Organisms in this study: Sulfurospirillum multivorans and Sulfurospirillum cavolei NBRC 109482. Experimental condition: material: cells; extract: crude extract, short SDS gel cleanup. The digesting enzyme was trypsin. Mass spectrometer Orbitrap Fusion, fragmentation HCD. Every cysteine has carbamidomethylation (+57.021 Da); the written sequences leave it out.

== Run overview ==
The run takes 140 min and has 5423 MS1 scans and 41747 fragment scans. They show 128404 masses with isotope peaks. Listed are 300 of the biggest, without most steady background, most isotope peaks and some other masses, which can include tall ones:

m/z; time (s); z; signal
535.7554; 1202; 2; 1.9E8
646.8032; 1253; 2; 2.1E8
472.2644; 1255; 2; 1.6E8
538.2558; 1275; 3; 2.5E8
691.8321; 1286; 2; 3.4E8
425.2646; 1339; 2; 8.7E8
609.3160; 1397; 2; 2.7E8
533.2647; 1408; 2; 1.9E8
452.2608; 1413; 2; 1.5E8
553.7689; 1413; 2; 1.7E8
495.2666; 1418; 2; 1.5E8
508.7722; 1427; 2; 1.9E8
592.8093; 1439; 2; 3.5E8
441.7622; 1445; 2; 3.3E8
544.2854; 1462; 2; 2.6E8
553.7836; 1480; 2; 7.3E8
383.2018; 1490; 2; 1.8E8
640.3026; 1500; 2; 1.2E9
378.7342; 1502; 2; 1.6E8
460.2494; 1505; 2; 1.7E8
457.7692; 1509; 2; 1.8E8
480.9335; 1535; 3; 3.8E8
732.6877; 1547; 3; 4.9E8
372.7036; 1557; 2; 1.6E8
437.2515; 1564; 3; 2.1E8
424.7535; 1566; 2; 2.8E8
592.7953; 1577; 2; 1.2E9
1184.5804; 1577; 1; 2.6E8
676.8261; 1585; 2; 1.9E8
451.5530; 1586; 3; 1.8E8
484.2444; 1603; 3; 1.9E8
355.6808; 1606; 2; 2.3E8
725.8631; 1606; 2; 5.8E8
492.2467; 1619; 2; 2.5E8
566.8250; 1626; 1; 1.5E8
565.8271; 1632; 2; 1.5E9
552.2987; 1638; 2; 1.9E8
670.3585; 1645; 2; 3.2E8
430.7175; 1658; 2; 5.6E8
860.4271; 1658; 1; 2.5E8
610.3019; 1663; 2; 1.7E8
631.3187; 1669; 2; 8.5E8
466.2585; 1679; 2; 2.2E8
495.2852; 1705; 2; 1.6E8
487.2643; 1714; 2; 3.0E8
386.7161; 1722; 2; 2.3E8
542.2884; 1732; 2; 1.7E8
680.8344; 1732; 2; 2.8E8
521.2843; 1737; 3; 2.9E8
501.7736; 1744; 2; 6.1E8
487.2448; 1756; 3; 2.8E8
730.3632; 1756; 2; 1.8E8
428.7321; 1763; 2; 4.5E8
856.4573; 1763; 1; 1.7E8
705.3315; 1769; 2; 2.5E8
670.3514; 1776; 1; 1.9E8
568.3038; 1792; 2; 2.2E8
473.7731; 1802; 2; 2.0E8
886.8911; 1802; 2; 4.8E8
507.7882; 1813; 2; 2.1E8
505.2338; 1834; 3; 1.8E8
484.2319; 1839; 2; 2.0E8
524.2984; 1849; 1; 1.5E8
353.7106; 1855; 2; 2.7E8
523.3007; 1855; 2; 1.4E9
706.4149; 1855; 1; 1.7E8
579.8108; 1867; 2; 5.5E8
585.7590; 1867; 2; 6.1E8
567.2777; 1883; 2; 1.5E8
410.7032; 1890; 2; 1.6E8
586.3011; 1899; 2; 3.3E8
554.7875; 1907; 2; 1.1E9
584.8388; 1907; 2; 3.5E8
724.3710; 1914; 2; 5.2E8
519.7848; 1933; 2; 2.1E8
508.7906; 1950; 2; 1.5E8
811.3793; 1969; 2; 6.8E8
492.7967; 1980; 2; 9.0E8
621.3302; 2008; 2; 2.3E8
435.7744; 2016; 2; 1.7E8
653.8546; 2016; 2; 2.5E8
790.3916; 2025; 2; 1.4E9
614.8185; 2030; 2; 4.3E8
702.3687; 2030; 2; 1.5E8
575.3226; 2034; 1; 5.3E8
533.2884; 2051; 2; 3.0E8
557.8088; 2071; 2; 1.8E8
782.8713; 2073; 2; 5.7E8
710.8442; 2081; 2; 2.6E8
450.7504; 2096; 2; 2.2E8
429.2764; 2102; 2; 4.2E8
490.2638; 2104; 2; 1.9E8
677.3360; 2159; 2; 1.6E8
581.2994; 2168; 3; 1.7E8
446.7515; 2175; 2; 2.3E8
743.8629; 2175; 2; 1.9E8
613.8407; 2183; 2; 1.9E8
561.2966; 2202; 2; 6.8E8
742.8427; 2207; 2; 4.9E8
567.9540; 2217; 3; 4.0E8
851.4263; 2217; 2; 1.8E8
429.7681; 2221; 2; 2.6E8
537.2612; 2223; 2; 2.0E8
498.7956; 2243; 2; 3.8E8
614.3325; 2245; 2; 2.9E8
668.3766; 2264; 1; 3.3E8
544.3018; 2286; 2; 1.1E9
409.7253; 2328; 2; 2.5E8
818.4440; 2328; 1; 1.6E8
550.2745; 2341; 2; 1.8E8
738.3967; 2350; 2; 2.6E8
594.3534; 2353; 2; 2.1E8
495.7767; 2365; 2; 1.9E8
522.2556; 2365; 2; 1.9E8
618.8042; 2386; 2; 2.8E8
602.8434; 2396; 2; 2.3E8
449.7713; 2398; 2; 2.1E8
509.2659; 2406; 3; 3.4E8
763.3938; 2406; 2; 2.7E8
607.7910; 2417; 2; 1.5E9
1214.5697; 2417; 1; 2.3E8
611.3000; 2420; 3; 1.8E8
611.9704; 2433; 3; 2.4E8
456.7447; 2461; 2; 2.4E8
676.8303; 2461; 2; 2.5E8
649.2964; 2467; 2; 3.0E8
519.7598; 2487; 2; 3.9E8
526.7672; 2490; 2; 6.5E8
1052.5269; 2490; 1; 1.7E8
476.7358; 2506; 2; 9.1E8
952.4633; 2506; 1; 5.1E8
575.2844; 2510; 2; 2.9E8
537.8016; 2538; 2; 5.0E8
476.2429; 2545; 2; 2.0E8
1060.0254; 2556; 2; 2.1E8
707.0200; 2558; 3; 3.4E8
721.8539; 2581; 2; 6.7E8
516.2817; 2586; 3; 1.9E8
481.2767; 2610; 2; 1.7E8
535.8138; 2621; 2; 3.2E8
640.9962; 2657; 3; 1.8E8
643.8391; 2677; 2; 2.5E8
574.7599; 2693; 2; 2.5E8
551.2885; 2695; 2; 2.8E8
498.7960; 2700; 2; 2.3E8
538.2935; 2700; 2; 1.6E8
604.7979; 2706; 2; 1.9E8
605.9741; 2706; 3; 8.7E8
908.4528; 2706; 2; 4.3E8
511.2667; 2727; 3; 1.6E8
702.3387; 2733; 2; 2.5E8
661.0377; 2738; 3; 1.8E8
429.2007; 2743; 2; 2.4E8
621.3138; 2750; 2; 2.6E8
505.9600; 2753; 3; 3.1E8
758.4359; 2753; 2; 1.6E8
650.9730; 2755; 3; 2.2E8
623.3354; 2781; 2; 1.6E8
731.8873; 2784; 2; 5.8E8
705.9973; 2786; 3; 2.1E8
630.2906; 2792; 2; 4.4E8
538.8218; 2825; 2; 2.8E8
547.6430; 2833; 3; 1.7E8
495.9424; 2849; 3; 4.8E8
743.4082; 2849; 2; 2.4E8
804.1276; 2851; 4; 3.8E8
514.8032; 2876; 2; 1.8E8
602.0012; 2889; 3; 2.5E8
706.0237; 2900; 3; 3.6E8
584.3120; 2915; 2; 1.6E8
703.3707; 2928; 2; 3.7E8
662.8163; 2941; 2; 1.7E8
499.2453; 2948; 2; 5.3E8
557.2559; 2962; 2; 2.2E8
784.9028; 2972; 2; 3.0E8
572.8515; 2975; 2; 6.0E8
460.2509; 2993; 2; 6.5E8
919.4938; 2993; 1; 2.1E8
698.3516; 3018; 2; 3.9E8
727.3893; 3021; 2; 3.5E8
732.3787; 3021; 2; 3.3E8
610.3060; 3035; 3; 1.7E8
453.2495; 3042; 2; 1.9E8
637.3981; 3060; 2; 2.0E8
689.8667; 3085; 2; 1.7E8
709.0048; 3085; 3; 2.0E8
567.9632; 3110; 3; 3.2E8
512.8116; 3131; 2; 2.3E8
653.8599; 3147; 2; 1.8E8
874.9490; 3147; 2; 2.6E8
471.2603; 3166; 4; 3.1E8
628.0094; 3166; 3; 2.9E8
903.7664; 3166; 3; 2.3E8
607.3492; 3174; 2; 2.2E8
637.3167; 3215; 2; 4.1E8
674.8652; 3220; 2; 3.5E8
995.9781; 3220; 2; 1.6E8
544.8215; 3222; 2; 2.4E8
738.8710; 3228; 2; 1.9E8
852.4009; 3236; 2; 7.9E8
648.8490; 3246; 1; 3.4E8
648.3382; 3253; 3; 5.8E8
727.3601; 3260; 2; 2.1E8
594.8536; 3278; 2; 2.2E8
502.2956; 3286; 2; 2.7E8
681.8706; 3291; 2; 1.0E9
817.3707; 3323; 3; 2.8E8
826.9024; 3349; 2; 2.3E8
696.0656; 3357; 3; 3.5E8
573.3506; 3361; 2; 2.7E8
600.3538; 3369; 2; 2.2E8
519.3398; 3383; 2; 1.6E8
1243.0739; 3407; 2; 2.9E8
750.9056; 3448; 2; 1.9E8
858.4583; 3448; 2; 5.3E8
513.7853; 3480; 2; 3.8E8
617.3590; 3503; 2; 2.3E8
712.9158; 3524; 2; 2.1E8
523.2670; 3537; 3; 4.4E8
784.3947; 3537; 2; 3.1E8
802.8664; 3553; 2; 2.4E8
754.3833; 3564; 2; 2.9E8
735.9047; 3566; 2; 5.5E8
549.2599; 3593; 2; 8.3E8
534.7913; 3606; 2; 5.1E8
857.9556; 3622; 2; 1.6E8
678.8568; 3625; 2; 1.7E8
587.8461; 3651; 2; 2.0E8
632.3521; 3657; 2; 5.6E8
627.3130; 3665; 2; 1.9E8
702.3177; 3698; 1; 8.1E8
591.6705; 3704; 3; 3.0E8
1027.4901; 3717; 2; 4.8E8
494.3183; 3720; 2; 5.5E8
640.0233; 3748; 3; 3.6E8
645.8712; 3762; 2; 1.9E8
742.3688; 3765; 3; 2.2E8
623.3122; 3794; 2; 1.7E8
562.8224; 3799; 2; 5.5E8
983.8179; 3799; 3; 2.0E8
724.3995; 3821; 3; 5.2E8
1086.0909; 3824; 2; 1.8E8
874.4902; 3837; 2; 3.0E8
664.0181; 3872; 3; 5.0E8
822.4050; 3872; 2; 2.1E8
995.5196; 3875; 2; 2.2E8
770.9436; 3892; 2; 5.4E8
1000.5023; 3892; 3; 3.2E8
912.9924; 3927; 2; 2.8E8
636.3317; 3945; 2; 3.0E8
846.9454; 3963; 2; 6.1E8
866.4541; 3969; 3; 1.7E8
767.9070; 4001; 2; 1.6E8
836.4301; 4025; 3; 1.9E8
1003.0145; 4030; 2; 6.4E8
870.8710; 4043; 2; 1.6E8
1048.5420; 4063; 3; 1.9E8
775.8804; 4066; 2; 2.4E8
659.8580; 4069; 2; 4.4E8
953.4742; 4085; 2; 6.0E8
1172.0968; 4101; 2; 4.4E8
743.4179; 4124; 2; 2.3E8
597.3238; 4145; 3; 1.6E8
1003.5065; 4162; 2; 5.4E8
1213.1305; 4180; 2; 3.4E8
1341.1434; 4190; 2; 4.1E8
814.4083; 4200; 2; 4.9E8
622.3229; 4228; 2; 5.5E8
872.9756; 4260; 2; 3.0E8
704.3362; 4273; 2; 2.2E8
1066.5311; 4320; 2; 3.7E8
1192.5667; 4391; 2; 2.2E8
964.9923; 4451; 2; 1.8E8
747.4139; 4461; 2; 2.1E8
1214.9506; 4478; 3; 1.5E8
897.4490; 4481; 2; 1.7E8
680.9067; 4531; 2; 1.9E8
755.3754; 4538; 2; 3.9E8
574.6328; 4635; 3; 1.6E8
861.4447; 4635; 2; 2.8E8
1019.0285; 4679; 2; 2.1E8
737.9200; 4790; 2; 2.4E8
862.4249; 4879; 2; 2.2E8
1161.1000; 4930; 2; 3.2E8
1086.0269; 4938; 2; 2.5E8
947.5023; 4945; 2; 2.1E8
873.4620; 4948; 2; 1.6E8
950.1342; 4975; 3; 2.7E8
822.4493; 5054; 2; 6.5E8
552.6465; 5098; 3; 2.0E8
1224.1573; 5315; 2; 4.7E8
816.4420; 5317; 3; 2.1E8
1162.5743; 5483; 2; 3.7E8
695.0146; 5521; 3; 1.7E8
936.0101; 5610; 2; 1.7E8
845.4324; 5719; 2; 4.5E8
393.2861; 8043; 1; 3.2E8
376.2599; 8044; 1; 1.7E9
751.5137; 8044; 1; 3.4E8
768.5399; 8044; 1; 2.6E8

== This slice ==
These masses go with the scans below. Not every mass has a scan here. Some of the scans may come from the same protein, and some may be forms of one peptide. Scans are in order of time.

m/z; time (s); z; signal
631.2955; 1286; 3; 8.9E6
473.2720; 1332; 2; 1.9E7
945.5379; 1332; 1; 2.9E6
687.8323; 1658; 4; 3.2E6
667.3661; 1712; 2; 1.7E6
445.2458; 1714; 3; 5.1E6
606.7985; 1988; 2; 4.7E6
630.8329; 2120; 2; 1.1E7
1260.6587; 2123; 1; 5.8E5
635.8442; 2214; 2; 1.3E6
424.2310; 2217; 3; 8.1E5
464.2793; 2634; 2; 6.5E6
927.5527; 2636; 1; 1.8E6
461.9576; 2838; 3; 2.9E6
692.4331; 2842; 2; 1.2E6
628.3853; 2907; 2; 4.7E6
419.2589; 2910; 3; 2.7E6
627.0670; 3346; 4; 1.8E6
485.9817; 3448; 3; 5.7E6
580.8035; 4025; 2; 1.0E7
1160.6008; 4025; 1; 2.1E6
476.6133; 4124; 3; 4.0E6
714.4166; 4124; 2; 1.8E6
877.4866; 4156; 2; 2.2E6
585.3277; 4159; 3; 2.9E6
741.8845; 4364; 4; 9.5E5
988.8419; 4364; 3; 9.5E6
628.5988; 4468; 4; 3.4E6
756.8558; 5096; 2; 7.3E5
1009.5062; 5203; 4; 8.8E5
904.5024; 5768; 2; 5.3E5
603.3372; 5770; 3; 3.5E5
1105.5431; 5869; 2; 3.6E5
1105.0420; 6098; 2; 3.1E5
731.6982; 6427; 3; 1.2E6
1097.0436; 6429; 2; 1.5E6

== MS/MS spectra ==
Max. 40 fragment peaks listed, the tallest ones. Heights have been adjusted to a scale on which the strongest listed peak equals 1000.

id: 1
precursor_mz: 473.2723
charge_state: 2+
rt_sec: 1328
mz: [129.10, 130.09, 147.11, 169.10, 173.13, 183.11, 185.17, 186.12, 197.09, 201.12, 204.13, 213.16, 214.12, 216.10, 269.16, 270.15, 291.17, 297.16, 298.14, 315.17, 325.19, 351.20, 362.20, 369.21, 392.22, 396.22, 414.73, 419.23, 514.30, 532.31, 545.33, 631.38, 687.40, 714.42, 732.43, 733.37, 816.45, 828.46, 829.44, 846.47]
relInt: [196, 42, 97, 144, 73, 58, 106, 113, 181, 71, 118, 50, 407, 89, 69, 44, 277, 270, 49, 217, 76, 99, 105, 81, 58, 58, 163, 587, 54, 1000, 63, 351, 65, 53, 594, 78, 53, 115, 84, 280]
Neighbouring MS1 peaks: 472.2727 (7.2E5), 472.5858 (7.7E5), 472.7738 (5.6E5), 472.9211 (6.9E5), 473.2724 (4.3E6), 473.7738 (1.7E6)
Ions assigned: y(6) = 532.31, y(8) = 732.43, y(5) = 419.23, b(2) = 214.12, y(7) = 631.38, y(9) = 846.47, y(3) = 291.17, b(3)-H2O = 297.16, b(3) = 315.17, y(1)-H2O = 129.10, b(2)-NH3 = 197.09, y(9)-H2O^2 = 414.73, y(2) = 204.13, y(9)-H2O = 828.46, a(2) = 186.12, int VL-CO = 185.17, y(4) = 362.20, y(1) = 147.11, int NT = 216.10, y(9)-NH3 = 829.44, int TV-CO = 173.13, int TV = 201.12, b(4)-H2O = 396.22, int TV-H2O = 183.11, y(6)-H2O = 514.30, y(8)-H2O = 714.42, int VL = 213.16, b(3)-NH3 = 298.14, y(1)-NH3 = 130.09
Candidate sequences:
- VNTVLGASGK - 99%

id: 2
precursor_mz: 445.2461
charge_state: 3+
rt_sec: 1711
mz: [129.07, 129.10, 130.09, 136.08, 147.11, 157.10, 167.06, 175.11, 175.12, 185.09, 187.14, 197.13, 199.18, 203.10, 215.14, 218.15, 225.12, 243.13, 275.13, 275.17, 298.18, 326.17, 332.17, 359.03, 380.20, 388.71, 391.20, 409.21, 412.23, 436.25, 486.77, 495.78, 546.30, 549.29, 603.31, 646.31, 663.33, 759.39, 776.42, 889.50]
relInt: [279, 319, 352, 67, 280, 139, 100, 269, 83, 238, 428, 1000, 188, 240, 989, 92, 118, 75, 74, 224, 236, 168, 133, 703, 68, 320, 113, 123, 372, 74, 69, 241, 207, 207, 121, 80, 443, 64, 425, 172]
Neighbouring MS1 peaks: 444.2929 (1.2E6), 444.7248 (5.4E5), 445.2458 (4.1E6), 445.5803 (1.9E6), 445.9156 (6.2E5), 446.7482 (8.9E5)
Ions assigned: a(2) = 215.14, y(6) = 663.33, y(7) = 776.42, y(4) = 412.23, y(1)-NH3 = 130.09, y(7)^2 = 388.71, y(1)-H2O = 129.10, y(1) = 147.11, int GA = 129.07, int TT-CO = 175.11, y(9)^2 = 495.78, int TT = 203.10, int TT-H2O = 185.09, y(3) = 275.17, y(5) = 549.29, y(10)^2 = 546.30, y(8) = 889.50, b(3)-H2O = 326.17, y(6)^2 = 332.17, b(2)-H2O = 225.12, y(2) = 218.15, y(6)-NH3 = 646.31, b(2) = 243.13, int HH = 275.13, y(9)-H2O^2 = 486.77, y(7)-NH3^2 = 380.20, y(7)-NH3 = 759.39
Candidate sequences:
- EITTLLNHHGAK - 99%

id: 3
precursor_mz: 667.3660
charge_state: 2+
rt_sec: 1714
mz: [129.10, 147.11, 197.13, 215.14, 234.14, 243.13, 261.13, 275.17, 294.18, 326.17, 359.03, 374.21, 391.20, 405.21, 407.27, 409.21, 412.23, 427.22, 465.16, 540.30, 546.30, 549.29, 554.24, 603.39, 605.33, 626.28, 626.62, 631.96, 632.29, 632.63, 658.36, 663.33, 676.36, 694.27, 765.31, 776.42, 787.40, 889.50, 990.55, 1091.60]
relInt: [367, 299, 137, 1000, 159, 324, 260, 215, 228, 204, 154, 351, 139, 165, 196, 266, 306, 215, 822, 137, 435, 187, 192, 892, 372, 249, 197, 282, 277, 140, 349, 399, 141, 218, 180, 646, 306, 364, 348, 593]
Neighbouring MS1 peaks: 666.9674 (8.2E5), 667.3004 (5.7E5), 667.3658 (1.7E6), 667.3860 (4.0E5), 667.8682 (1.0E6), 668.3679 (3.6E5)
Same neutral mass as scan 2, at another charge and at about the same time. Recurring here: that scan's y(1), y(3), y(4), y(5), y(6), y(7), y(8) and y(10)^2.
Ions assigned: a(2) = 215.14, y(7) = 776.42, y(10) = 1091.60, y(10)^2 = 546.30, y(6) = 663.33, y(1)-H2O = 129.10, y(8) = 889.50, prec-H2O^2 = 658.36, y(9) = 990.55, b(2) = 243.13, y(4) = 412.23, y(1) = 147.11, b(4)-H2O = 427.22, y(3) = 275.17, b(3)-H2O = 326.17, y(5) = 549.29, b(5)-H2O = 540.30
Candidate sequences:
- EITTLLNHHGAK - 99%

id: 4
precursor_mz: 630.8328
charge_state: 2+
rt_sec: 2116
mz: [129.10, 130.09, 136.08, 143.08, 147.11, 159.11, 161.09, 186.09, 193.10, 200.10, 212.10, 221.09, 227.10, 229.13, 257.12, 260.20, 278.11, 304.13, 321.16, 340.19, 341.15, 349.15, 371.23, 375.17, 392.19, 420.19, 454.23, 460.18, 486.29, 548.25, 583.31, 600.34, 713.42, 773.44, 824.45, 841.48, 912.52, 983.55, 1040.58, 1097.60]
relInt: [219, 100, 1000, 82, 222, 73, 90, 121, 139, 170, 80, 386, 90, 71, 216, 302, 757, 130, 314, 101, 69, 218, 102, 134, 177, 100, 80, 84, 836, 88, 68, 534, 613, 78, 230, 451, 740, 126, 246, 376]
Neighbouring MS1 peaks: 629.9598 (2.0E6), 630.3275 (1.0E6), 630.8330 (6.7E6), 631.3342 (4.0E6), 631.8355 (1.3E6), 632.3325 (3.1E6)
Ions assigned: imm(Y) = 136.08, y(4) = 486.29, b(3) = 278.11, y(8) = 912.52, y(6) = 713.42, y(5) = 600.34, y(7) = 841.48, b(2) = 221.09, y(11) = 1097.60, a(4) = 321.16, y(2) = 260.20, y(10) = 1040.58, y(7)-NH3 = 824.45, y(1) = 147.11, y(1)-H2O = 129.10, b(4) = 349.15, int GGAA = 257.12, a(5) = 392.19, int AQ = 200.10, a(2) = 193.10, y(9) = 983.55, int GGA = 186.09, y(3)-H2O = 371.23, int PEL = 340.19, b(5) = 420.19, y(1)-NH3 = 130.09, int PE = 227.10, b(6) = 548.25, int AA = 143.08, int NP = 212.10, int INPE = 454.23, int NPE = 341.15, y(5)-NH3 = 583.31
Candidate sequences:
- YGGAAQINPELK - 99%

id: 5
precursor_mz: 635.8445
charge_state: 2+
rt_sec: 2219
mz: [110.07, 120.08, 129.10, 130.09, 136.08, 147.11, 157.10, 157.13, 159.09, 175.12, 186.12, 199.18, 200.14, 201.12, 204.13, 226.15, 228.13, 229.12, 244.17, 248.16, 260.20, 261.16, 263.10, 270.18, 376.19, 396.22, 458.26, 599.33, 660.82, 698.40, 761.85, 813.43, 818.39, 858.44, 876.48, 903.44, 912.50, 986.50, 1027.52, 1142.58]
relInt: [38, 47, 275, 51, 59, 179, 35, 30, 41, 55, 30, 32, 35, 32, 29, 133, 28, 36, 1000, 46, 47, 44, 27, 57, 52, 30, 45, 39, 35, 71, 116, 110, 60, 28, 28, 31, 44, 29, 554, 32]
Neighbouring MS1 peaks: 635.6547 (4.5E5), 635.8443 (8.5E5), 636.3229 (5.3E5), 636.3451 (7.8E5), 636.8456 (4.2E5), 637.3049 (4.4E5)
Ions assigned: y(2) = 244.17, b(9) = 1027.52, y(1)-H2O = 129.10, y(1) = 147.11, y(2)-H2O = 226.15, b(7) = 813.43, b(6) = 698.40, y(1)-NH3 = 130.09, y(4) = 458.26, b(8) = 912.50, imm(W) = 159.09, b(5) = 599.33, int VQ-CO = 200.14, int GV = 157.10, y(10) = 1142.58, b(4)-NH3 = 396.22, b(2) = 186.12, y(8) = 986.50, y(7) = 858.44, int VQ = 228.13
Candidate sequences:
- KGVQWVDVDPK - 99%

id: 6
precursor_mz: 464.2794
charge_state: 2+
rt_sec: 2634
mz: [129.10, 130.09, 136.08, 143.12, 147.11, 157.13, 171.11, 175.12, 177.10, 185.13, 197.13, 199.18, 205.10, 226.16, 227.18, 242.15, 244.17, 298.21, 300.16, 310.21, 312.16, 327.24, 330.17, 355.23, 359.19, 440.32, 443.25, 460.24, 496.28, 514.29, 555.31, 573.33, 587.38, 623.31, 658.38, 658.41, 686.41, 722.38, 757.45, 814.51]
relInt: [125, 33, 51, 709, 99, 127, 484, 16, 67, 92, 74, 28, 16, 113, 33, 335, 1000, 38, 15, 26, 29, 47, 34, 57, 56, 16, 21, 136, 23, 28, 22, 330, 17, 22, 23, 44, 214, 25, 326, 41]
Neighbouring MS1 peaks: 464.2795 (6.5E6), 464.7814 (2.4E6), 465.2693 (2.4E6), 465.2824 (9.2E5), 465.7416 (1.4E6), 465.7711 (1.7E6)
Ions assigned: y(2) = 244.17, a(2) = 143.12, b(2) = 171.11, b(3) = 242.15, y(5) = 573.33, y(7) = 757.45, y(6) = 686.41, y(4) = 460.24, int LA-CO = 157.13, y(1)-H2O = 129.10, y(2)-H2O = 226.16, y(1) = 147.11, int LA = 185.13, b(4) = 355.23, y(3) = 359.19, a(4) = 327.24, int LAL = 298.21, int LTD = 330.17, y(1)-NH3 = 130.09, int LL = 227.18, int LTD-H2O = 312.16, int LL-CO = 199.18, y(5)-H2O = 555.31, int LLTD = 443.25
Candidate sequences:
- GLALLTDPK - 99%

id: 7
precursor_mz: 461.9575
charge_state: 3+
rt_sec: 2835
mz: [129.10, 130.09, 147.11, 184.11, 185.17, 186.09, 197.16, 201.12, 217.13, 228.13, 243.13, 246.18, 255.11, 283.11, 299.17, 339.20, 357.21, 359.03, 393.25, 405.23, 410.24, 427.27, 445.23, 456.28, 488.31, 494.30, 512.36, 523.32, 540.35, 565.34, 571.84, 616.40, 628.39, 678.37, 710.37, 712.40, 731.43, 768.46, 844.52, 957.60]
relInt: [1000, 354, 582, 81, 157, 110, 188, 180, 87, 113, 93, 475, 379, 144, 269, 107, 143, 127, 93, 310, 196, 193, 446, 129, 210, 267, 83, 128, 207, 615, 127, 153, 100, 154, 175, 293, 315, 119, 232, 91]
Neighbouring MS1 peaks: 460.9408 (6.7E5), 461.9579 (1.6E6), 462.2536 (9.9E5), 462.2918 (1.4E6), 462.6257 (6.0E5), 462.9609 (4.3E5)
Ions assigned: y(1)-H2O = 129.10, y(1) = 147.11, y(2) = 246.18, y(1)-NH3 = 130.09, y(6) = 731.43, int INA = 299.17, y(7) = 844.52, y(4) = 488.31, b(5) = 540.35, b(4)-NH3 = 410.24, b(4) = 427.27, y(5) = 616.40, y(3)-H2O = 357.21, prec-NH3^3 = 456.28, b(5)-NH3 = 523.32, y(10)^2 = 571.84, b(7) = 768.46, int IN = 228.13, int NA = 186.09, b(3)-NH3 = 339.20, y(11)^2 = 628.39, int LE = 243.13, y(8) = 957.60, a(5) = 512.36
Candidate sequences:
- KINALLDKLEVK - 99%

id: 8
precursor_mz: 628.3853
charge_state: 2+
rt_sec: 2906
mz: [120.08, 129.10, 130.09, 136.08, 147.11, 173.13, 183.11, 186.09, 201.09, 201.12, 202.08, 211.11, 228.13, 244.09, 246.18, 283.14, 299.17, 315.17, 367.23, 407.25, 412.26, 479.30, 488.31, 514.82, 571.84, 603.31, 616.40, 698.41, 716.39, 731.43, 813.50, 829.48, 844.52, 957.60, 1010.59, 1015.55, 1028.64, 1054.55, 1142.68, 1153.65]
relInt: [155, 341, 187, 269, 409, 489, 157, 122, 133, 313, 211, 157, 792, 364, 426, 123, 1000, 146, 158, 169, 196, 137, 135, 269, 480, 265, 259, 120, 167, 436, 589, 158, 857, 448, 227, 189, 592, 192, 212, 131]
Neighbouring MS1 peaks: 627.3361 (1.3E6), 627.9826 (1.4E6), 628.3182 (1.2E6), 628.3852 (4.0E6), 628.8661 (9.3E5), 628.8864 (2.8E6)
Relative to scan 7, this peptide measures about 128.09 Da lighter. Recurring here: that scan's y(1), y(2), y(4), y(5), y(6), y(7), y(8) and y(10)^2. Shifted by that mass: scan 7's b(4) to 299.17 (b(3) here), b(5) to 412.26 (b(4) here).
Ions assigned: b(3) = 299.17, y(7) = 844.52, b(2) = 228.13, y(9) = 1028.64, y(10)^2 = 571.84, y(8) = 957.60, y(6) = 731.43, y(2) = 246.18, y(1) = 147.11, y(1)-H2O = 129.10, y(9)^2 = 514.82, y(5) = 616.40, b(9) = 1010.59, y(10) = 1142.68, b(4) = 412.26, y(1)-NH3 = 130.09, b(2)-NH3 = 211.11, y(8)^2 = 479.30, y(4) = 488.31, int NA = 186.09
Candidate sequences:
- INALLDKLEVK - 99%
Further peaks fit a co-eluting peptide: SNILLIGPTGSGK, charge 2, m/z 628.87; its peaks: b(2) = 202.08, b(3) = 315.17, y(7) = 603.31, y(8) = 716.39, y(9) = 829.48

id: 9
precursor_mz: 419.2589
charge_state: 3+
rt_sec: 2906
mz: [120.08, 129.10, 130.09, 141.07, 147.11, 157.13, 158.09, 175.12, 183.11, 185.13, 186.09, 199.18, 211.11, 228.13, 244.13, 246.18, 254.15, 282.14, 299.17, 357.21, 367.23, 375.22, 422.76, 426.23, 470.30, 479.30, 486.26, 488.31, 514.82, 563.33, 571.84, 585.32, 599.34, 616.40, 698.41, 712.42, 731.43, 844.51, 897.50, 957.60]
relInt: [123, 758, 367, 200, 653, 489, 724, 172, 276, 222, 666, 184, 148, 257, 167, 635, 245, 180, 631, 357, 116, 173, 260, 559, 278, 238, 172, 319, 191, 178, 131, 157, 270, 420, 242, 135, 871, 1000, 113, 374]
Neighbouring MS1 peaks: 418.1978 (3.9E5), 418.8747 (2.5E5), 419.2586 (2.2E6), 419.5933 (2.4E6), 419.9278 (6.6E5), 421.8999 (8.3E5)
The same neutral mass as scan 8, in a different charge state and at about the same time. Shared peaks include that scan's y(4), y(5), y(6), y(7), y(8), y(8)^2, y(9)^2 and y(10)^2.
Ions assigned: y(7) = 844.51, y(6) = 731.43, y(1)-H2O = 129.10, int NA-CO = 158.09, int NA = 186.09, y(1) = 147.11, y(2) = 246.18, b(3) = 299.17, int AL-CO = 157.13, y(5) = 616.40, y(8) = 957.60, y(1)-NH3 = 130.09, y(3)-H2O = 357.21, y(4) = 488.31, y(4)-H2O = 470.30, y(7)^2 = 422.76, b(2) = 228.13, y(8)^2 = 479.30, int AL = 185.13, y(9)^2 = 514.82, b(3)-NH3 = 282.14, y(10)-NH3^2 = 563.33, y(3) = 375.22, int DKLE = 486.26, int DK = 244.13, b(2)-NH3 = 211.11, y(10)^2 = 571.84
Candidate sequences:
- INALLDKLEVK - 99%

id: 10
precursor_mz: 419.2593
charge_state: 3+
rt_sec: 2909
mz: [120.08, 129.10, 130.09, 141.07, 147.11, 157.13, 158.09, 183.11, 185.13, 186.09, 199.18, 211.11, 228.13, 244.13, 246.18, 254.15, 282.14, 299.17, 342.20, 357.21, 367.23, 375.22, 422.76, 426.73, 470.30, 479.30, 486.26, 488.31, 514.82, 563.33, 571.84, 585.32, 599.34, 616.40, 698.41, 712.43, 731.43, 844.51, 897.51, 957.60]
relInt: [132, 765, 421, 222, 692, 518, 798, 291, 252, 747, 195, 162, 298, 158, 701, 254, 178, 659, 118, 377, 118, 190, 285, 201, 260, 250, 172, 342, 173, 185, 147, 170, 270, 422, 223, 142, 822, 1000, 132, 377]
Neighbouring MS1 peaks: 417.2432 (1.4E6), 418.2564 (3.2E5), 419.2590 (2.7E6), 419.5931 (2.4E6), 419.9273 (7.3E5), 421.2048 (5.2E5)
The same neutral mass as scan 8, in a different charge state and at about the same time. The peaks in common include that scan's y(4), y(5), y(6), y(7), y(8), y(8)^2, y(9)^2 and y(10)^2.
Ions assigned: y(7) = 844.51, y(6) = 731.43, int NA-CO = 158.09, y(1)-H2O = 129.10, int NA = 186.09, y(2) = 246.18, y(1) = 147.11, b(3) = 299.17, int AL-CO = 157.13, y(5) = 616.40, y(1)-NH3 = 130.09, y(3)-H2O = 357.21, y(8) = 957.60, y(4) = 488.31, b(2) = 228.13, y(7)^2 = 422.76, y(4)-H2O = 470.30, int AL = 185.13, y(8)^2 = 479.30, y(3) = 375.22, y(10)-NH3^2 = 563.33, b(3)-NH3 = 282.14, y(9)^2 = 514.82, int DKLE = 486.26, b(2)-NH3 = 211.11, int DK = 244.13, y(10)^2 = 571.84, int LLD = 342.20
Candidate sequences:
- INALLDKLEVK - 99%

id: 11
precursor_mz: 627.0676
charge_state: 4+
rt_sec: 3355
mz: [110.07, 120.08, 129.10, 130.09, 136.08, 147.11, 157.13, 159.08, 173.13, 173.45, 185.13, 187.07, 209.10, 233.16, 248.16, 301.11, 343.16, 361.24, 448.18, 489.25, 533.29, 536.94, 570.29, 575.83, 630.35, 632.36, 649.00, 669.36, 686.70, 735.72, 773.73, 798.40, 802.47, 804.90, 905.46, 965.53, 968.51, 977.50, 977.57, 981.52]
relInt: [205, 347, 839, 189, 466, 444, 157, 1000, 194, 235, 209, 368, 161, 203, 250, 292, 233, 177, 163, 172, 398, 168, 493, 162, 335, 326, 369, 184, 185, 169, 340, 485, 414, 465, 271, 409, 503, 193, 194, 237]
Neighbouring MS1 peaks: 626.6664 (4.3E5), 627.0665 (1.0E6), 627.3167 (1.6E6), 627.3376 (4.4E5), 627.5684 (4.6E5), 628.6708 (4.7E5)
Ions assigned: a(2) = 159.08, y(1)-H2O = 129.10, imm(Y) = 136.08, y(15)^2 = 804.90, y(1) = 147.11, y(8) = 802.47, y(9) = 965.53, y(5) = 533.29, y(18)^3 = 649.00, b(2) = 187.07, imm(F) = 120.08, y(21)^3 = 773.73, y(6) = 632.36, b(3) = 301.11, y(2) = 248.16, imm(H) = 110.07, y(1)-NH3 = 130.09, y(19)^3 = 686.70, y(3) = 361.24, b(9)-NH3^2 = 489.25, y(20)^3 = 735.72, y(15)^3 = 536.94, b(4) = 448.18, y(11)^2 = 575.83, int HA = 209.10
Candidate sequences:
- DANFIHAKPMDDGKYGLVGDITK - 99%
Further peaks fit a co-eluting peptide: GDLGIEVPYYK, charge 2, m/z 627.33; its peaks: b(4) = 343.16, y(4) = 570.29, y(5) = 669.36, y(6) = 798.40, y(8) = 968.51

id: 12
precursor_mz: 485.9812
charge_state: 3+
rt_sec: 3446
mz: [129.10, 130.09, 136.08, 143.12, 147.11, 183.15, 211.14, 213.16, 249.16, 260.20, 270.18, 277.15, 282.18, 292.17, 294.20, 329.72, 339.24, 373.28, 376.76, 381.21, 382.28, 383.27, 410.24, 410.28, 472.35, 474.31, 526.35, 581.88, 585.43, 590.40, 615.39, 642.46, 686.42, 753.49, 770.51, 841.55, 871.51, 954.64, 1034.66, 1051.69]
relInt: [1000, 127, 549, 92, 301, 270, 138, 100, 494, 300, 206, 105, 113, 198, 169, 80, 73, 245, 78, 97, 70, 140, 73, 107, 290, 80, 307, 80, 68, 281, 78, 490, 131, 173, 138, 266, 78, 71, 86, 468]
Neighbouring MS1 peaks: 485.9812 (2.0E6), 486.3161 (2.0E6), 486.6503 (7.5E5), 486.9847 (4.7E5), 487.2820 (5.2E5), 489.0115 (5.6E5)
Ions assigned: y(1)-H2O = 129.10, imm(Y) = 136.08, a(2) = 249.16, y(6) = 642.46, y(10) = 1051.69, y(10)^2 = 526.35, y(1) = 147.11, y(2) = 260.20, y(4) = 472.35, y(11)^2 = 590.40, int PI-CO = 183.15, y(8) = 841.55, y(3) = 373.28, int GIV = 270.18, int YK = 292.17, y(7)-NH3 = 753.49, int GIVL = 383.27, int PI = 211.14, y(7) = 770.51, b(6) = 686.42, y(1)-NH3 = 130.09, int PIA = 282.18, int KPIA = 410.28, b(2) = 277.15, int IV = 213.16, y(10)-NH3 = 1034.66, y(11)-NH3^2 = 581.88, b(8) = 871.51, b(5) = 615.39, int PIAQ = 410.24, int KPI = 339.24, y(9) = 954.64, y(5) = 585.43
Candidate sequences:
- LYKPIAQGIVLLK - 99%

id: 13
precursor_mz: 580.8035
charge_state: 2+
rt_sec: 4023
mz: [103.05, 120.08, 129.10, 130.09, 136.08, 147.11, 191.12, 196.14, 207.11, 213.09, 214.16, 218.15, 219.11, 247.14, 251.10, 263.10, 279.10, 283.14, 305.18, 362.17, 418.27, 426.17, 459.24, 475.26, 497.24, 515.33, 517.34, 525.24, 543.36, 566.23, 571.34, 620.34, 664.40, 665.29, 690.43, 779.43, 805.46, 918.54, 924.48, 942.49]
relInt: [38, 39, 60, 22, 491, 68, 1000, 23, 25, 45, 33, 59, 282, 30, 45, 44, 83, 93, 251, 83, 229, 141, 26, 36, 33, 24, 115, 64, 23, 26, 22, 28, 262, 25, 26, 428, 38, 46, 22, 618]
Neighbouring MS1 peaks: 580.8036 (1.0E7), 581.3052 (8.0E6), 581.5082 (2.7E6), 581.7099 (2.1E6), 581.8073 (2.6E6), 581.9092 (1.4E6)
Ions assigned: a(2) = 191.12, y(8) = 942.49, imm(Y) = 136.08, y(7) = 779.43, b(2) = 219.11, y(6) = 664.40, y(3) = 305.18, y(4) = 418.27, int FYD = 426.17, y(5) = 517.34, int YD = 279.10, int DFV = 362.17, y(1) = 147.11, int YDFV = 525.24, y(1)-H2O = 129.10, y(2) = 218.15, int YD-CO = 251.10, int DF = 263.10, imm(F) = 120.08, int DFVL = 475.26, int FV = 247.14, y(1)-NH3 = 130.09, y(8)-H2O = 924.48
Candidate sequences:
- AFYDFVLSAK - 99%
Further peaks fit a co-eluting peptide: QIIDFAIIAR, charge 2, m/z 580.35; its peaks: y(5) = 543.36, y(6) = 690.43, y(7) = 805.46, y(8) = 918.54

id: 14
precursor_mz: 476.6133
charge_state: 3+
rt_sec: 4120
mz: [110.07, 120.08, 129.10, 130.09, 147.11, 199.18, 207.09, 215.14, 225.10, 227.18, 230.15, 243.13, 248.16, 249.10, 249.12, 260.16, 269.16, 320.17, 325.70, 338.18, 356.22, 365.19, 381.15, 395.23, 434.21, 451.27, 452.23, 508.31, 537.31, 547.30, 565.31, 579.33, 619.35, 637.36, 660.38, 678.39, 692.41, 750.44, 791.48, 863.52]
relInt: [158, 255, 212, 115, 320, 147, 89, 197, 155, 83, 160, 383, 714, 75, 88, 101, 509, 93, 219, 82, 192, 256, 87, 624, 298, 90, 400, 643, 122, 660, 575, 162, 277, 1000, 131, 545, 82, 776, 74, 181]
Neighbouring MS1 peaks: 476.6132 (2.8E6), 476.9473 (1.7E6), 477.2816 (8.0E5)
Ions assigned: y(5) = 637.36, y(6) = 750.44, y(2) = 248.16, b(5)-H2O = 547.30, y(4) = 508.31, y(3) = 395.23, b(5) = 565.31, b(6) = 678.39, b(4) = 452.23, int LE = 243.13, y(1) = 147.11, b(4)-H2O = 434.21, y(5)-H2O = 619.35, b(3) = 365.19, imm(F) = 120.08, y(1)-H2O = 129.10, int LE-CO = 215.14, int LLE = 356.22, y(7) = 863.52, y(2)-H2O = 230.15, imm(H) = 110.07, int HS = 225.10, int IL-CO = 199.18, b(6)-H2O = 660.38, a(5) = 537.31, y(1)-NH3 = 130.09, int HSI-H2O = 320.17, int HSIL = 451.27, int HS-H2O = 207.09, int FT = 249.12, int IL = 227.18, int HSI = 338.18, b(7) = 791.48
Candidate sequences:
- VQHSILLELFTK - 99%

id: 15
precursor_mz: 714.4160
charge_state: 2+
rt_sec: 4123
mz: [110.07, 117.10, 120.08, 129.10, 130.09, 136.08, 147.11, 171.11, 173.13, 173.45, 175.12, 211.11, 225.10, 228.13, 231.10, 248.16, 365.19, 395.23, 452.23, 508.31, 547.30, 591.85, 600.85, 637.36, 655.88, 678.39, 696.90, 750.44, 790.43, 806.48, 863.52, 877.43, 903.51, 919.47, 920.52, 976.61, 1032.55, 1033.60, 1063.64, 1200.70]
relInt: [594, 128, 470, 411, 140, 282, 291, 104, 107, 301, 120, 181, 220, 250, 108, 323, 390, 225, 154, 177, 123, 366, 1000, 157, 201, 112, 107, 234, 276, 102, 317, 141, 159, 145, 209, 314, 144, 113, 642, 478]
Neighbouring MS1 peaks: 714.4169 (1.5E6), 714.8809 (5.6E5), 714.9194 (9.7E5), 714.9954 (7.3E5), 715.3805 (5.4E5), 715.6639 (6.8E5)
Same neutral mass as scan 14, at another charge and at about the same time. Recurring here: scan 14's b(6), y(1), y(2), y(3), y(4), y(5), y(6) and y(7).
Ions assigned: y(10)^2 = 600.85, y(9) = 1063.64, imm(H) = 110.07, y(10) = 1200.70, imm(F) = 120.08, y(1)-H2O = 129.10, b(3) = 365.19, y(10)-H2O^2 = 591.85, y(2) = 248.16, y(7) = 863.52, y(8) = 976.61, y(1) = 147.11, b(2) = 228.13, y(6) = 750.44, y(3) = 395.23, int HS = 225.10, b(8) = 920.52, y(11)-H2O^2 = 655.88, b(2)-NH3 = 211.11, y(4) = 508.31, y(5) = 637.36, b(4) = 452.23, y(1)-NH3 = 130.09, b(5)-H2O = 547.30, b(9) = 1033.60, b(6) = 678.39
Candidate sequences:
- VQHSILLELFTK - 99%

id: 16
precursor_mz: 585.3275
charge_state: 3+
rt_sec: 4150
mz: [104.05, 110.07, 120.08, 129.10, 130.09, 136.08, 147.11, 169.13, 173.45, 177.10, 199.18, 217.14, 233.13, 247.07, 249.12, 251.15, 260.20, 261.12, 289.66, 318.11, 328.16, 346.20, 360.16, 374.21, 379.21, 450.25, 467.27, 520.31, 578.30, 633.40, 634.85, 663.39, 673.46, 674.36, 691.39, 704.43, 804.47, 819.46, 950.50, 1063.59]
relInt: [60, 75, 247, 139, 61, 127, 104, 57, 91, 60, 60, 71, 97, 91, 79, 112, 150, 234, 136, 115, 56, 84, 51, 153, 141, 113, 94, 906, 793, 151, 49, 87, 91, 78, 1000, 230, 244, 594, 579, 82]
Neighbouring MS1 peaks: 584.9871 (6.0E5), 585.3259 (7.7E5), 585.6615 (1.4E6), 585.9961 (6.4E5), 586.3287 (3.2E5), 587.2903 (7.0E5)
Ions assigned: b(6) = 691.39, y(4) = 520.31, b(5) = 578.30, y(7) = 819.46, y(8) = 950.50, b(7) = 804.47, int PY = 261.12, y(6) = 704.43, int LPY = 374.21, y(5) = 633.40, y(2) = 260.20, b(3) = 379.21, y(1)-H2O = 129.10, b(5)^2 = 289.66, imm(Y) = 136.08, int MDA = 318.11, b(4) = 450.25, b(2) = 251.15, y(1) = 147.11, int PY-CO = 233.13, int MD = 247.07, a(6) = 663.39, b(6)^2 = 346.20, y(9) = 1063.59, b(6)-NH3 = 674.36, imm(H) = 110.07, y(1)-NH3 = 130.09, imm(M) = 104.05, int QAQ = 328.16, int LMD = 360.16
Candidate sequences:
- IHQAQILMDALPYIK - 99%

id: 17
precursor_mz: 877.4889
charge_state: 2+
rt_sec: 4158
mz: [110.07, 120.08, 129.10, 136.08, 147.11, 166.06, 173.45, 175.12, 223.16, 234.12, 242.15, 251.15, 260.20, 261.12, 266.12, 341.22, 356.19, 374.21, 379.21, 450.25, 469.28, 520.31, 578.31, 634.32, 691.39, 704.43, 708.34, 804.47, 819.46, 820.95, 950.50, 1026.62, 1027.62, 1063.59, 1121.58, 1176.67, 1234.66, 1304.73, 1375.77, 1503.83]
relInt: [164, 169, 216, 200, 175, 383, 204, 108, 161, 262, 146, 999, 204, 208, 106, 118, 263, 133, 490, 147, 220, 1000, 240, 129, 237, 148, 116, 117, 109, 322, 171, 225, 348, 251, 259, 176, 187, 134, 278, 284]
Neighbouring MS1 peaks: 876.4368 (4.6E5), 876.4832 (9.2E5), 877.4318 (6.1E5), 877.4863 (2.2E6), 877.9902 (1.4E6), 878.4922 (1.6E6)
Same neutral mass as scan 16, at another charge and at about the same time. The peaks in common include that scan's b(7), y(1), y(2), y(4), y(6), y(7), y(8) and y(9).
Ions assigned: y(4) = 520.31, b(2) = 251.15, b(3) = 379.21, y(14)^2 = 820.95, y(13) = 1503.83, y(12) = 1375.77, b(10) = 1121.58, y(9) = 1063.59, b(5) = 578.31, b(6) = 691.39, y(1)-H2O = 129.10, int PY = 261.12, y(2) = 260.20, imm(Y) = 136.08, b(11) = 1234.66, y(10) = 1176.67, y(1) = 147.11, y(8) = 950.50, imm(H) = 110.07, a(2) = 223.16, y(6) = 704.43, b(4) = 450.25, int QI = 242.15, y(11) = 1304.73, int LPY = 374.21, b(7) = 804.47, y(7) = 819.46, int HQ = 266.12
Candidate sequences:
- IHQAQILMDALPYIK - 99%

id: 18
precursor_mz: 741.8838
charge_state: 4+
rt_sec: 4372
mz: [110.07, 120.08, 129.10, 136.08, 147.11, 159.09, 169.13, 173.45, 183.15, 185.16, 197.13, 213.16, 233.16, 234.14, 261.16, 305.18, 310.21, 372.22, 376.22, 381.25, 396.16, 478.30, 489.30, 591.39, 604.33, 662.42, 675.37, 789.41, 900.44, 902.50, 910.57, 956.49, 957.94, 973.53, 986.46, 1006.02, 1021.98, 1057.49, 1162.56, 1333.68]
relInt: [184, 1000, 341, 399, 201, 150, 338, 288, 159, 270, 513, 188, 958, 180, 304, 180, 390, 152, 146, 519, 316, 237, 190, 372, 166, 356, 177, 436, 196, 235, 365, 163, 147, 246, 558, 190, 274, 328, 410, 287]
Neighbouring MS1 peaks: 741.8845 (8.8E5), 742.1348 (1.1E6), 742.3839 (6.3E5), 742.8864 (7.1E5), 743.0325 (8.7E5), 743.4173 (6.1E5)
Ions assigned: imm(F) = 120.08, a(2) = 233.16, y(19)^2 = 986.46, int PVIA = 381.25, int PV = 197.13, y(8) = 789.41, y(23)^2 = 1162.56, imm(Y) = 136.08, int IPV = 310.21, int PVIAPI = 591.39, y(1)-H2O = 129.10, int PV-CO = 169.13, y(21)^2 = 1057.49, b(2) = 261.16, y(13) = 1333.68, y(20)^2 = 1021.98, int VI-CO = 185.16, int PVIAP = 478.30, y(9) = 902.50, y(1) = 147.11, y(5) = 489.30, int VI = 213.16, imm(H) = 110.07, y(2) = 234.14, y(3) = 305.18, y(7) = 675.37, y(6) = 604.33, y(18)^2 = 957.94, y(4) = 376.22
Candidate sequences:
- FIPVIAPIAAGDDVDHPGYNINADLAASK - 99%

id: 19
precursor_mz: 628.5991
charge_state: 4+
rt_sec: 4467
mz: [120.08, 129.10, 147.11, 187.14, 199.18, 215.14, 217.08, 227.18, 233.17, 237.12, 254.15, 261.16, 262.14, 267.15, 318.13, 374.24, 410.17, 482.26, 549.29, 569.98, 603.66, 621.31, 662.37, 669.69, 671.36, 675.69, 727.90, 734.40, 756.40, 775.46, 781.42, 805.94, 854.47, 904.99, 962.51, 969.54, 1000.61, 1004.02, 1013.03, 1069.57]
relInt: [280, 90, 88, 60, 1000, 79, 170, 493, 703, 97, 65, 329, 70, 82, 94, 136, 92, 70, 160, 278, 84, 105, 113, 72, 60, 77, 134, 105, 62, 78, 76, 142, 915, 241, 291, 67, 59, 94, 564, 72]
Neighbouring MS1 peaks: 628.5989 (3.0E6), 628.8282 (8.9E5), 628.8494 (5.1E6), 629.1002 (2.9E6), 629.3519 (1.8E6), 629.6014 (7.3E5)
Ions assigned: a(2) = 199.18, y(16)^2 = 854.47, int IF-CO = 233.17, y(19)^2 = 1013.03, b(2) = 227.18, int IF = 261.16, y(18)^2 = 962.51, imm(F) = 120.08, y(16)^3 = 569.98, y(17)^2 = 904.99, int TD = 217.08, y(5) = 549.29, y(15)^2 = 805.94, b(3) = 374.24, y(13)^2 = 727.90, y(6) = 662.37, int TDT = 318.13, y(19)-H2O^2 = 1004.02, y(1)-H2O = 129.10, y(1) = 147.11, y(17)^3 = 603.66, int LT = 215.14, y(7) = 775.46, y(19)^3 = 675.69, y(20)^2 = 1069.57, y(2) = 262.14, int PGVLD = 482.26, y(9) = 969.54, int PGV = 254.15, int LT-CO = 187.14, y(12)^2 = 671.36
Candidate sequences:
- IIFLTDTPGVLDKEGHLISSLDK - 99%

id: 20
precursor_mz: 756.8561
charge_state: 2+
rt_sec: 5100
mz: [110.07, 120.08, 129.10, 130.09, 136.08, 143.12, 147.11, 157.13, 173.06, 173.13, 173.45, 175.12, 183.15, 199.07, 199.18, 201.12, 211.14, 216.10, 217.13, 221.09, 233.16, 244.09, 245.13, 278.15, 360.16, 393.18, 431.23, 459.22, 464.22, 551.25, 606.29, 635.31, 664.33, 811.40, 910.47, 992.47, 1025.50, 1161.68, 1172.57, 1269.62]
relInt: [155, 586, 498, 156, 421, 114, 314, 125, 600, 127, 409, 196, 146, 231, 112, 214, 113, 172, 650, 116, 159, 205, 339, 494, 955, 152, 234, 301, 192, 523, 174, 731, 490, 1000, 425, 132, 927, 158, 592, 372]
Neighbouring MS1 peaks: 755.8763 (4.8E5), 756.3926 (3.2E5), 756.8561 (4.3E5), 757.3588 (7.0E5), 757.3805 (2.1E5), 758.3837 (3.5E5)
Ions assigned: y(7) = 811.40, int PFD = 360.16, y(9) = 1025.50, y(11)^2 = 635.31, int PF-CO = 217.13, b(2) = 173.06, y(10) = 1172.57, imm(F) = 120.08, y(5) = 551.25, y(1)-H2O = 129.10, y(2) = 278.15, y(6) = 664.33, y(8) = 910.47, y(11) = 1269.62, int PF = 245.13, y(1) = 147.11, int PFDV = 459.22, int LS = 201.12, b(3) = 244.09, y(4) = 464.22, int PFDVF = 606.29, a(3) = 216.10, y(1)-NH3 = 130.09, y(3) = 393.18, int LS-CO = 173.13
Candidate sequences:
- N[Deamidated]GAPFDVFLSADMK - 95%

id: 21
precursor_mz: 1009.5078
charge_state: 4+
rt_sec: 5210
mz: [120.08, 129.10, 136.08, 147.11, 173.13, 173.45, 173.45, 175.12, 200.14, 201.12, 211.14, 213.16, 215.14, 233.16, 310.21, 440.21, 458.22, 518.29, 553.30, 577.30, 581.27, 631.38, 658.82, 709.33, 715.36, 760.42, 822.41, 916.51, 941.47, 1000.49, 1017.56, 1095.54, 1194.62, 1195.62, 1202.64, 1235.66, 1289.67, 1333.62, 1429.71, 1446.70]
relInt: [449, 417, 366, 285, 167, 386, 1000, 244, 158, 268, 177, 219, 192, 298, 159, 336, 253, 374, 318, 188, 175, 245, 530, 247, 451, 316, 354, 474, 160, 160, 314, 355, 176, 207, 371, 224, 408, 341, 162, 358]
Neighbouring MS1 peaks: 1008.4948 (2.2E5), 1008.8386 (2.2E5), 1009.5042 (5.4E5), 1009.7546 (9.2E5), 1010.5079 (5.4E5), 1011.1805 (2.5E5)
Ions assigned: b(11)^2 = 658.82, y(9) = 916.51, b(12)^2 = 715.36, imm(F) = 120.08, y(1)-H2O = 129.10, y(14) = 1289.67, y(5) = 518.29, y(13) = 1202.64, imm(Y) = 136.08, y(7) = 760.42, y(10) = 1017.56, y(1) = 147.11, int IS = 201.12, y(6) = 631.38, a(2) = 215.14, int IS-CO = 173.13, b(12) = 1429.71, b(8) = 941.47
Candidate sequences:
- ELGIYHDIFNNLISSNNNFQNANLSGGATGVEIGSINK - 90%

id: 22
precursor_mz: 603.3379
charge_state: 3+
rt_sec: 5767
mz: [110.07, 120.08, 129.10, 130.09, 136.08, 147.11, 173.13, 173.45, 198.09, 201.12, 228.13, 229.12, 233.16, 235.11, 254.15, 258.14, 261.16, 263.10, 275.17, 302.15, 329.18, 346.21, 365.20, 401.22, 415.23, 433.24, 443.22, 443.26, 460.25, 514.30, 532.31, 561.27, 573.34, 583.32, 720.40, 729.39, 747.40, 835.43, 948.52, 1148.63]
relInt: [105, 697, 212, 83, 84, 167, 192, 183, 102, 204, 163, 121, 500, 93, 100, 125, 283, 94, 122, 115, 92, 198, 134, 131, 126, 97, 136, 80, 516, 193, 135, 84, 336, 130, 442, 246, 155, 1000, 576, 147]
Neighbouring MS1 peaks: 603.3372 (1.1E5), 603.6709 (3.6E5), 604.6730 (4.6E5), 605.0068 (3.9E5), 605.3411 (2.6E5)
Ions assigned: y(7) = 835.43, imm(F) = 120.08, y(8) = 948.52, y(4) = 460.25, a(2) = 233.16, y(6) = 720.40, y(5) = 573.34, b(2) = 261.16, b(7)-H2O = 729.39, y(1)-H2O = 129.10, int TV = 201.12, y(3) = 346.21, b(5)-H2O = 514.30, int TV-CO = 173.13, y(1) = 147.11, int VQ = 228.13, b(7) = 747.40, y(10) = 1148.63, y(4)-NH3 = 443.22, b(5) = 532.31, b(4)-H2O = 415.23, y(2)-NH3 = 258.14, y(2) = 275.17, int LD = 229.12, b(4) = 433.24, int DF = 263.10, int DF-CO = 235.11, y(3)-NH3 = 329.18, y(1)-NH3 = 130.09
Candidate sequences:
- IFATVQSLLDFINAQK - 99%

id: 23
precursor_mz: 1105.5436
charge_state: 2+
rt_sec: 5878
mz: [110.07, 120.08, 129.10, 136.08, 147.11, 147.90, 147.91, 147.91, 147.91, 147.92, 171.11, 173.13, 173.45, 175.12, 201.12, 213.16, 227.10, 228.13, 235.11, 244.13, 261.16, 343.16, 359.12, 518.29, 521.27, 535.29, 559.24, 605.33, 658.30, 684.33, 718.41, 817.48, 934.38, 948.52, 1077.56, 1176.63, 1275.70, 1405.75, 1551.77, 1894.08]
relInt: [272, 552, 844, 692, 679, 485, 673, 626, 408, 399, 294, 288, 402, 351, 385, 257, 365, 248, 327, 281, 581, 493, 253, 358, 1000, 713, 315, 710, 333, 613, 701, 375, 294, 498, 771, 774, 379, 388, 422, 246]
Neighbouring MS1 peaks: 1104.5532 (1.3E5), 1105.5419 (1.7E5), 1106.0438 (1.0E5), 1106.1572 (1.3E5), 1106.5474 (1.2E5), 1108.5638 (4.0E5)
Ions assigned: y(1)-H2O = 129.10, y(11) = 1176.63, y(10) = 1077.56, y(6) = 605.33, y(7) = 718.41, y(1) = 147.11, y(2) = 261.16, y(9) = 948.52, int DQV = 343.16, y(14) = 1551.77, b(2) = 201.12, y(12) = 1275.70, y(8) = 817.48, y(5) = 518.29, b(6) = 658.30, b(5) = 559.24, b(8) = 934.38, a(2) = 173.13, y(2)-NH3 = 244.13, int VL = 213.16, int DDQ = 359.12, int QV = 228.13
Candidate sequences:
- VTDDQVM[Oxidation]EVVEMVLSGSINK with an M+1 precursor - 99%

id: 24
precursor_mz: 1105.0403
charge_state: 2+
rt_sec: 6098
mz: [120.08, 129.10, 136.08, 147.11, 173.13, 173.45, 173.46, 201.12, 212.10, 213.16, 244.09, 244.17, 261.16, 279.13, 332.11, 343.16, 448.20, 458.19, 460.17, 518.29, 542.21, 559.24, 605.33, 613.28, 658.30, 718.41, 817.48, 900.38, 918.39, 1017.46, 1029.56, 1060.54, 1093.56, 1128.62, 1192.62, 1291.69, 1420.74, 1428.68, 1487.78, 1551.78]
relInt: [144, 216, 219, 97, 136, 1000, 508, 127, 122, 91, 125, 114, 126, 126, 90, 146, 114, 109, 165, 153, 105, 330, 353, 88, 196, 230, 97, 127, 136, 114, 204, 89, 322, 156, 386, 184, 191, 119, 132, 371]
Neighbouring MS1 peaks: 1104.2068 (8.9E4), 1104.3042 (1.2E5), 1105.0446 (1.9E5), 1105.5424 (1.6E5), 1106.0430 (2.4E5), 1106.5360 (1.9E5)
Ions assigned: y(11) = 1192.62, y(14) = 1551.78, y(6) = 605.33, b(5) = 559.24, y(10) = 1093.56, y(7) = 718.41, y(1)-H2O = 129.10, y(10)-CH4SO = 1029.56, b(6) = 658.30, y(13) = 1420.74, y(12) = 1291.69, int TDDQ = 460.17, y(11)-CH4SO = 1128.62, y(5) = 518.29, int DQV = 343.16, a(2) = 173.13, b(8) = 918.39, y(14)-CH4SO = 1487.78, b(2) = 201.12, b(8)-H2O = 900.38, y(2) = 261.16, int DQ = 244.09, b(9) = 1017.46, int DDQV = 458.19, b(5)-NH3 = 542.21, y(1) = 147.11, y(8) = 817.48, int VL = 213.16, int TDD = 332.11
Candidate sequences:
- VTDDQVMEVVEM[Oxidation]VLSGSINK - 99%

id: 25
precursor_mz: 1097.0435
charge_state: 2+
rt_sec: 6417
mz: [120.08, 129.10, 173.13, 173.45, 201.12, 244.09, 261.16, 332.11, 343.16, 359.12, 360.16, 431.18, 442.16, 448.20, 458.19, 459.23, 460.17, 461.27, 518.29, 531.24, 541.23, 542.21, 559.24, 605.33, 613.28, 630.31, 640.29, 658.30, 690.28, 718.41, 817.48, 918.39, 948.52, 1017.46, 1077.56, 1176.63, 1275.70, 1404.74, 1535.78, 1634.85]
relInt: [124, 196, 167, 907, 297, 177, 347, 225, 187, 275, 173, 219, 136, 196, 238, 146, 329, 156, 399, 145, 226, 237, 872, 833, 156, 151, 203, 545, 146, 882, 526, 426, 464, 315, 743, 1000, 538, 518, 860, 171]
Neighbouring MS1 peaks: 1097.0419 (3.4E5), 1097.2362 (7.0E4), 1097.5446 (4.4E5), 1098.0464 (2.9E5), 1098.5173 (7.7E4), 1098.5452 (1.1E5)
Against scan 24, this peptide measures about 15.99 Da lighter. Shared peaks include that scan's b(6), b(8), b(9), y(2), y(5), y(6), y(7) and y(8). Moved by the same mass: scan 24's y(10) to 1077.56, y(11) to 1176.63, y(12) to 1275.70, y(13) to 1404.74, y(14) to 1535.78.
Ions assigned: y(11) = 1176.63, y(7) = 718.41, b(5) = 559.24, y(14) = 1535.78, y(6) = 605.33, y(10) = 1077.56, b(6) = 658.30, y(12) = 1275.70, y(8) = 817.48, y(13) = 1404.74, y(9) = 948.52, b(8) = 918.39, y(5) = 518.29, y(2) = 261.16, int TDDQ = 460.17, b(9) = 1017.46, b(2) = 201.12, int DDQ = 359.12, int DDQV = 458.19, b(5)-NH3 = 542.21, b(5)-H2O = 541.23, int TDD = 332.11, b(4) = 431.18, b(6)-H2O = 640.29, y(1)-H2O = 129.10, int DQV = 343.16, int DQ = 244.09, int VME = 360.16, y(15) = 1634.85, a(2) = 173.13, y(4) = 461.27, a(6) = 630.31, int VMEV = 459.23, a(5) = 531.24
Candidate sequences:
- VTDDQVMEVVEMVLSGSINK - 99%

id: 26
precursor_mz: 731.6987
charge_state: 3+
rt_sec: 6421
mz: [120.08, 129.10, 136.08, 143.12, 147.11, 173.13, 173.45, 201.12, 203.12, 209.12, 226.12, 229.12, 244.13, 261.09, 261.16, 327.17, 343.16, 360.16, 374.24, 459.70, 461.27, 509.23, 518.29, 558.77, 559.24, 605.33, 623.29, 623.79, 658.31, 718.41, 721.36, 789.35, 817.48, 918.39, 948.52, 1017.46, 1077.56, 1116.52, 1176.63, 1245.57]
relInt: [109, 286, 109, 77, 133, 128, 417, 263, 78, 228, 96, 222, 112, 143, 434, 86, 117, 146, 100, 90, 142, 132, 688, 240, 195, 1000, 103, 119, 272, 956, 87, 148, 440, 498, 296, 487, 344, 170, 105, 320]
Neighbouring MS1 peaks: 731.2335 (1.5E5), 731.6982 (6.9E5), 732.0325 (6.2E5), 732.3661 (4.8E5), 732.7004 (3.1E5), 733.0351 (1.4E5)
Same neutral mass as scan 25, at another charge and at about the same time. Recurring here: that scan's y(4), y(5), y(6), y(7), y(8), y(9), y(10) and y(11).
Ions assigned: y(6) = 605.33, y(7) = 718.41, y(5) = 518.29, b(8) = 918.39, b(9) = 1017.46, y(8) = 817.48, y(2) = 261.16, y(10) = 1077.56, b(11) = 1245.57, y(9) = 948.52, y(1)-H2O = 129.10, b(6) = 658.31, b(2) = 201.12, int EV = 229.12, b(5) = 559.24, b(10) = 1116.52, b(7) = 789.35, int VME = 360.16, int ME = 261.09, y(4) = 461.27, y(1) = 147.11, a(2) = 173.13, int DQV = 343.16, y(2)-NH3 = 244.13, y(11) = 1176.63, y(3) = 374.24
Candidate sequences:
- VTDDQVMEVVEMVLSGSINK - 99%

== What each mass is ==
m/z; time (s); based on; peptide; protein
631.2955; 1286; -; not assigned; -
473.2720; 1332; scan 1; VNTVLGASGK; Molybdenum ABC transporter, periplasmic molybdenum-binding protein ModA (A0AA86E3C1)
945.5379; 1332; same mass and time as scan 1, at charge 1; VNTVLGASGK; Molybdenum ABC transporter, periplasmic molybdenum-binding protein ModA (A0AA86E3C1)
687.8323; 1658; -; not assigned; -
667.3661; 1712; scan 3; EITTLLNHHGAK; argB
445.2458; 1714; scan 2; EITTLLNHHGAK; argB
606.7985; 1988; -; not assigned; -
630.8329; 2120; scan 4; YGGAAQINPELK; argB
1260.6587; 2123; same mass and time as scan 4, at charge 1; YGGAAQINPELK; argB
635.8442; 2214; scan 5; KGVQWVDVDPK; Molybdenum ABC transporter, periplasmic molybdenum-binding protein ModA (A0AA86E3C1)
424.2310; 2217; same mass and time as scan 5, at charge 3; KGVQWVDVDPK; Molybdenum ABC transporter, periplasmic molybdenum-binding protein ModA (A0AA86E3C1)
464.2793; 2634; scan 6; GLALLTDPK; Molybdenum ABC transporter, periplasmic molybdenum-binding protein ModA (A0AA86E3C1)
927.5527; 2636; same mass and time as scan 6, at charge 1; GLALLTDPK; Molybdenum ABC transporter, periplasmic molybdenum-binding protein ModA (A0AA86E3C1)
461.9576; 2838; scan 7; KINALLDKLEVK; argB
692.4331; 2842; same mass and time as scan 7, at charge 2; KINALLDKLEVK; argB
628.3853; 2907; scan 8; INALLDKLEVK; argB
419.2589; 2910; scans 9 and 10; INALLDKLEVK; argB
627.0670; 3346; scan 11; DANFIHAKPMDDGKYGLVGDITK; argB
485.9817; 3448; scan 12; LYKPIAQGIVLLK; Molybdenum ABC transporter, periplasmic molybdenum-binding protein ModA (A0AA86E3C1)
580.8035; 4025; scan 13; AFYDFVLSAK; Molybdenum ABC transporter, periplasmic molybdenum-binding protein ModA (A0AA86E3C1)
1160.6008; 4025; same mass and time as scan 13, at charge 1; AFYDFVLSAK; Molybdenum ABC transporter, periplasmic molybdenum-binding protein ModA (A0AA86E3C1)
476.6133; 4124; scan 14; VQHSILLELFTK; argB
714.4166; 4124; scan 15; VQHSILLELFTK; argB
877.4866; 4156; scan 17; IHQAQILMDALPYIK; argB
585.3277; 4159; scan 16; IHQAQILMDALPYIK; argB
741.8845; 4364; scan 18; FIPVIAPIAAGDDVDHPGYNINADLAASK; argB
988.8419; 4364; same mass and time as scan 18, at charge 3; FIPVIAPIAAGDDVDHPGYNINADLAASK; argB
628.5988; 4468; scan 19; IIFLTDTPGVLDKEGHLISSLDK; argB
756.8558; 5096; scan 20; N[Deamidated]GAPFDVFLSADMK; Molybdenum ABC transporter, periplasmic molybdenum-binding protein ModA (A0AA86E3C1)
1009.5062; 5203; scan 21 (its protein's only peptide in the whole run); ELGIYHDIFNNLISSNNNFQNANLSGGATGVEIGSINK; Phage CI repressor superfamily protein (A0AA86ANT9) (rests on one peptide)
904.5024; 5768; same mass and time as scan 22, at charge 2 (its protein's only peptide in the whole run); IFATVQSLLDFINAQK; Acyl carrier protein (A0AA86AR28) (rests on one peptide)
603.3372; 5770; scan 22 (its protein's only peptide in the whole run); IFATVQSLLDFINAQK; Acyl carrier protein (A0AA86AR28) (rests on one peptide)
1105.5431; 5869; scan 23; VTDDQVM[Oxidation]EVVEMVLSGSINK with an M+1 precursor; argB
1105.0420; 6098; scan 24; VTDDQVMEVVEM[Oxidation]VLSGSINK; argB
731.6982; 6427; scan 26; VTDDQVMEVVEMVLSGSINK; argB
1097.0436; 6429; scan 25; VTDDQVMEVVEMVLSGSINK; argB

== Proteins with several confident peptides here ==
- Scans 1, 5, 6, 12, 13 and 20: 6 peptides of Molybdenum ABC transporter, periplasmic molybdenum-binding protein ModA (SMUL_2416, A0AA86E3C1). These scans cover residues 48-57, 64-77, 113-121, 193-216 and 226-235 of its 249 residues.
- Scans 2, 3, 4, 7, 8, 9, 10, 11, 14, 15, 16, 17, 18, 19, 23, 24, 25 and 26: 10 peptides of Acetylglutamate kinase (argB, A0AA86ANW1). These scans cover residues 5-19, 30-41, 67-78, 87-118, 126-148, 162-190, 200-222 and 263-274 of its 283 residues.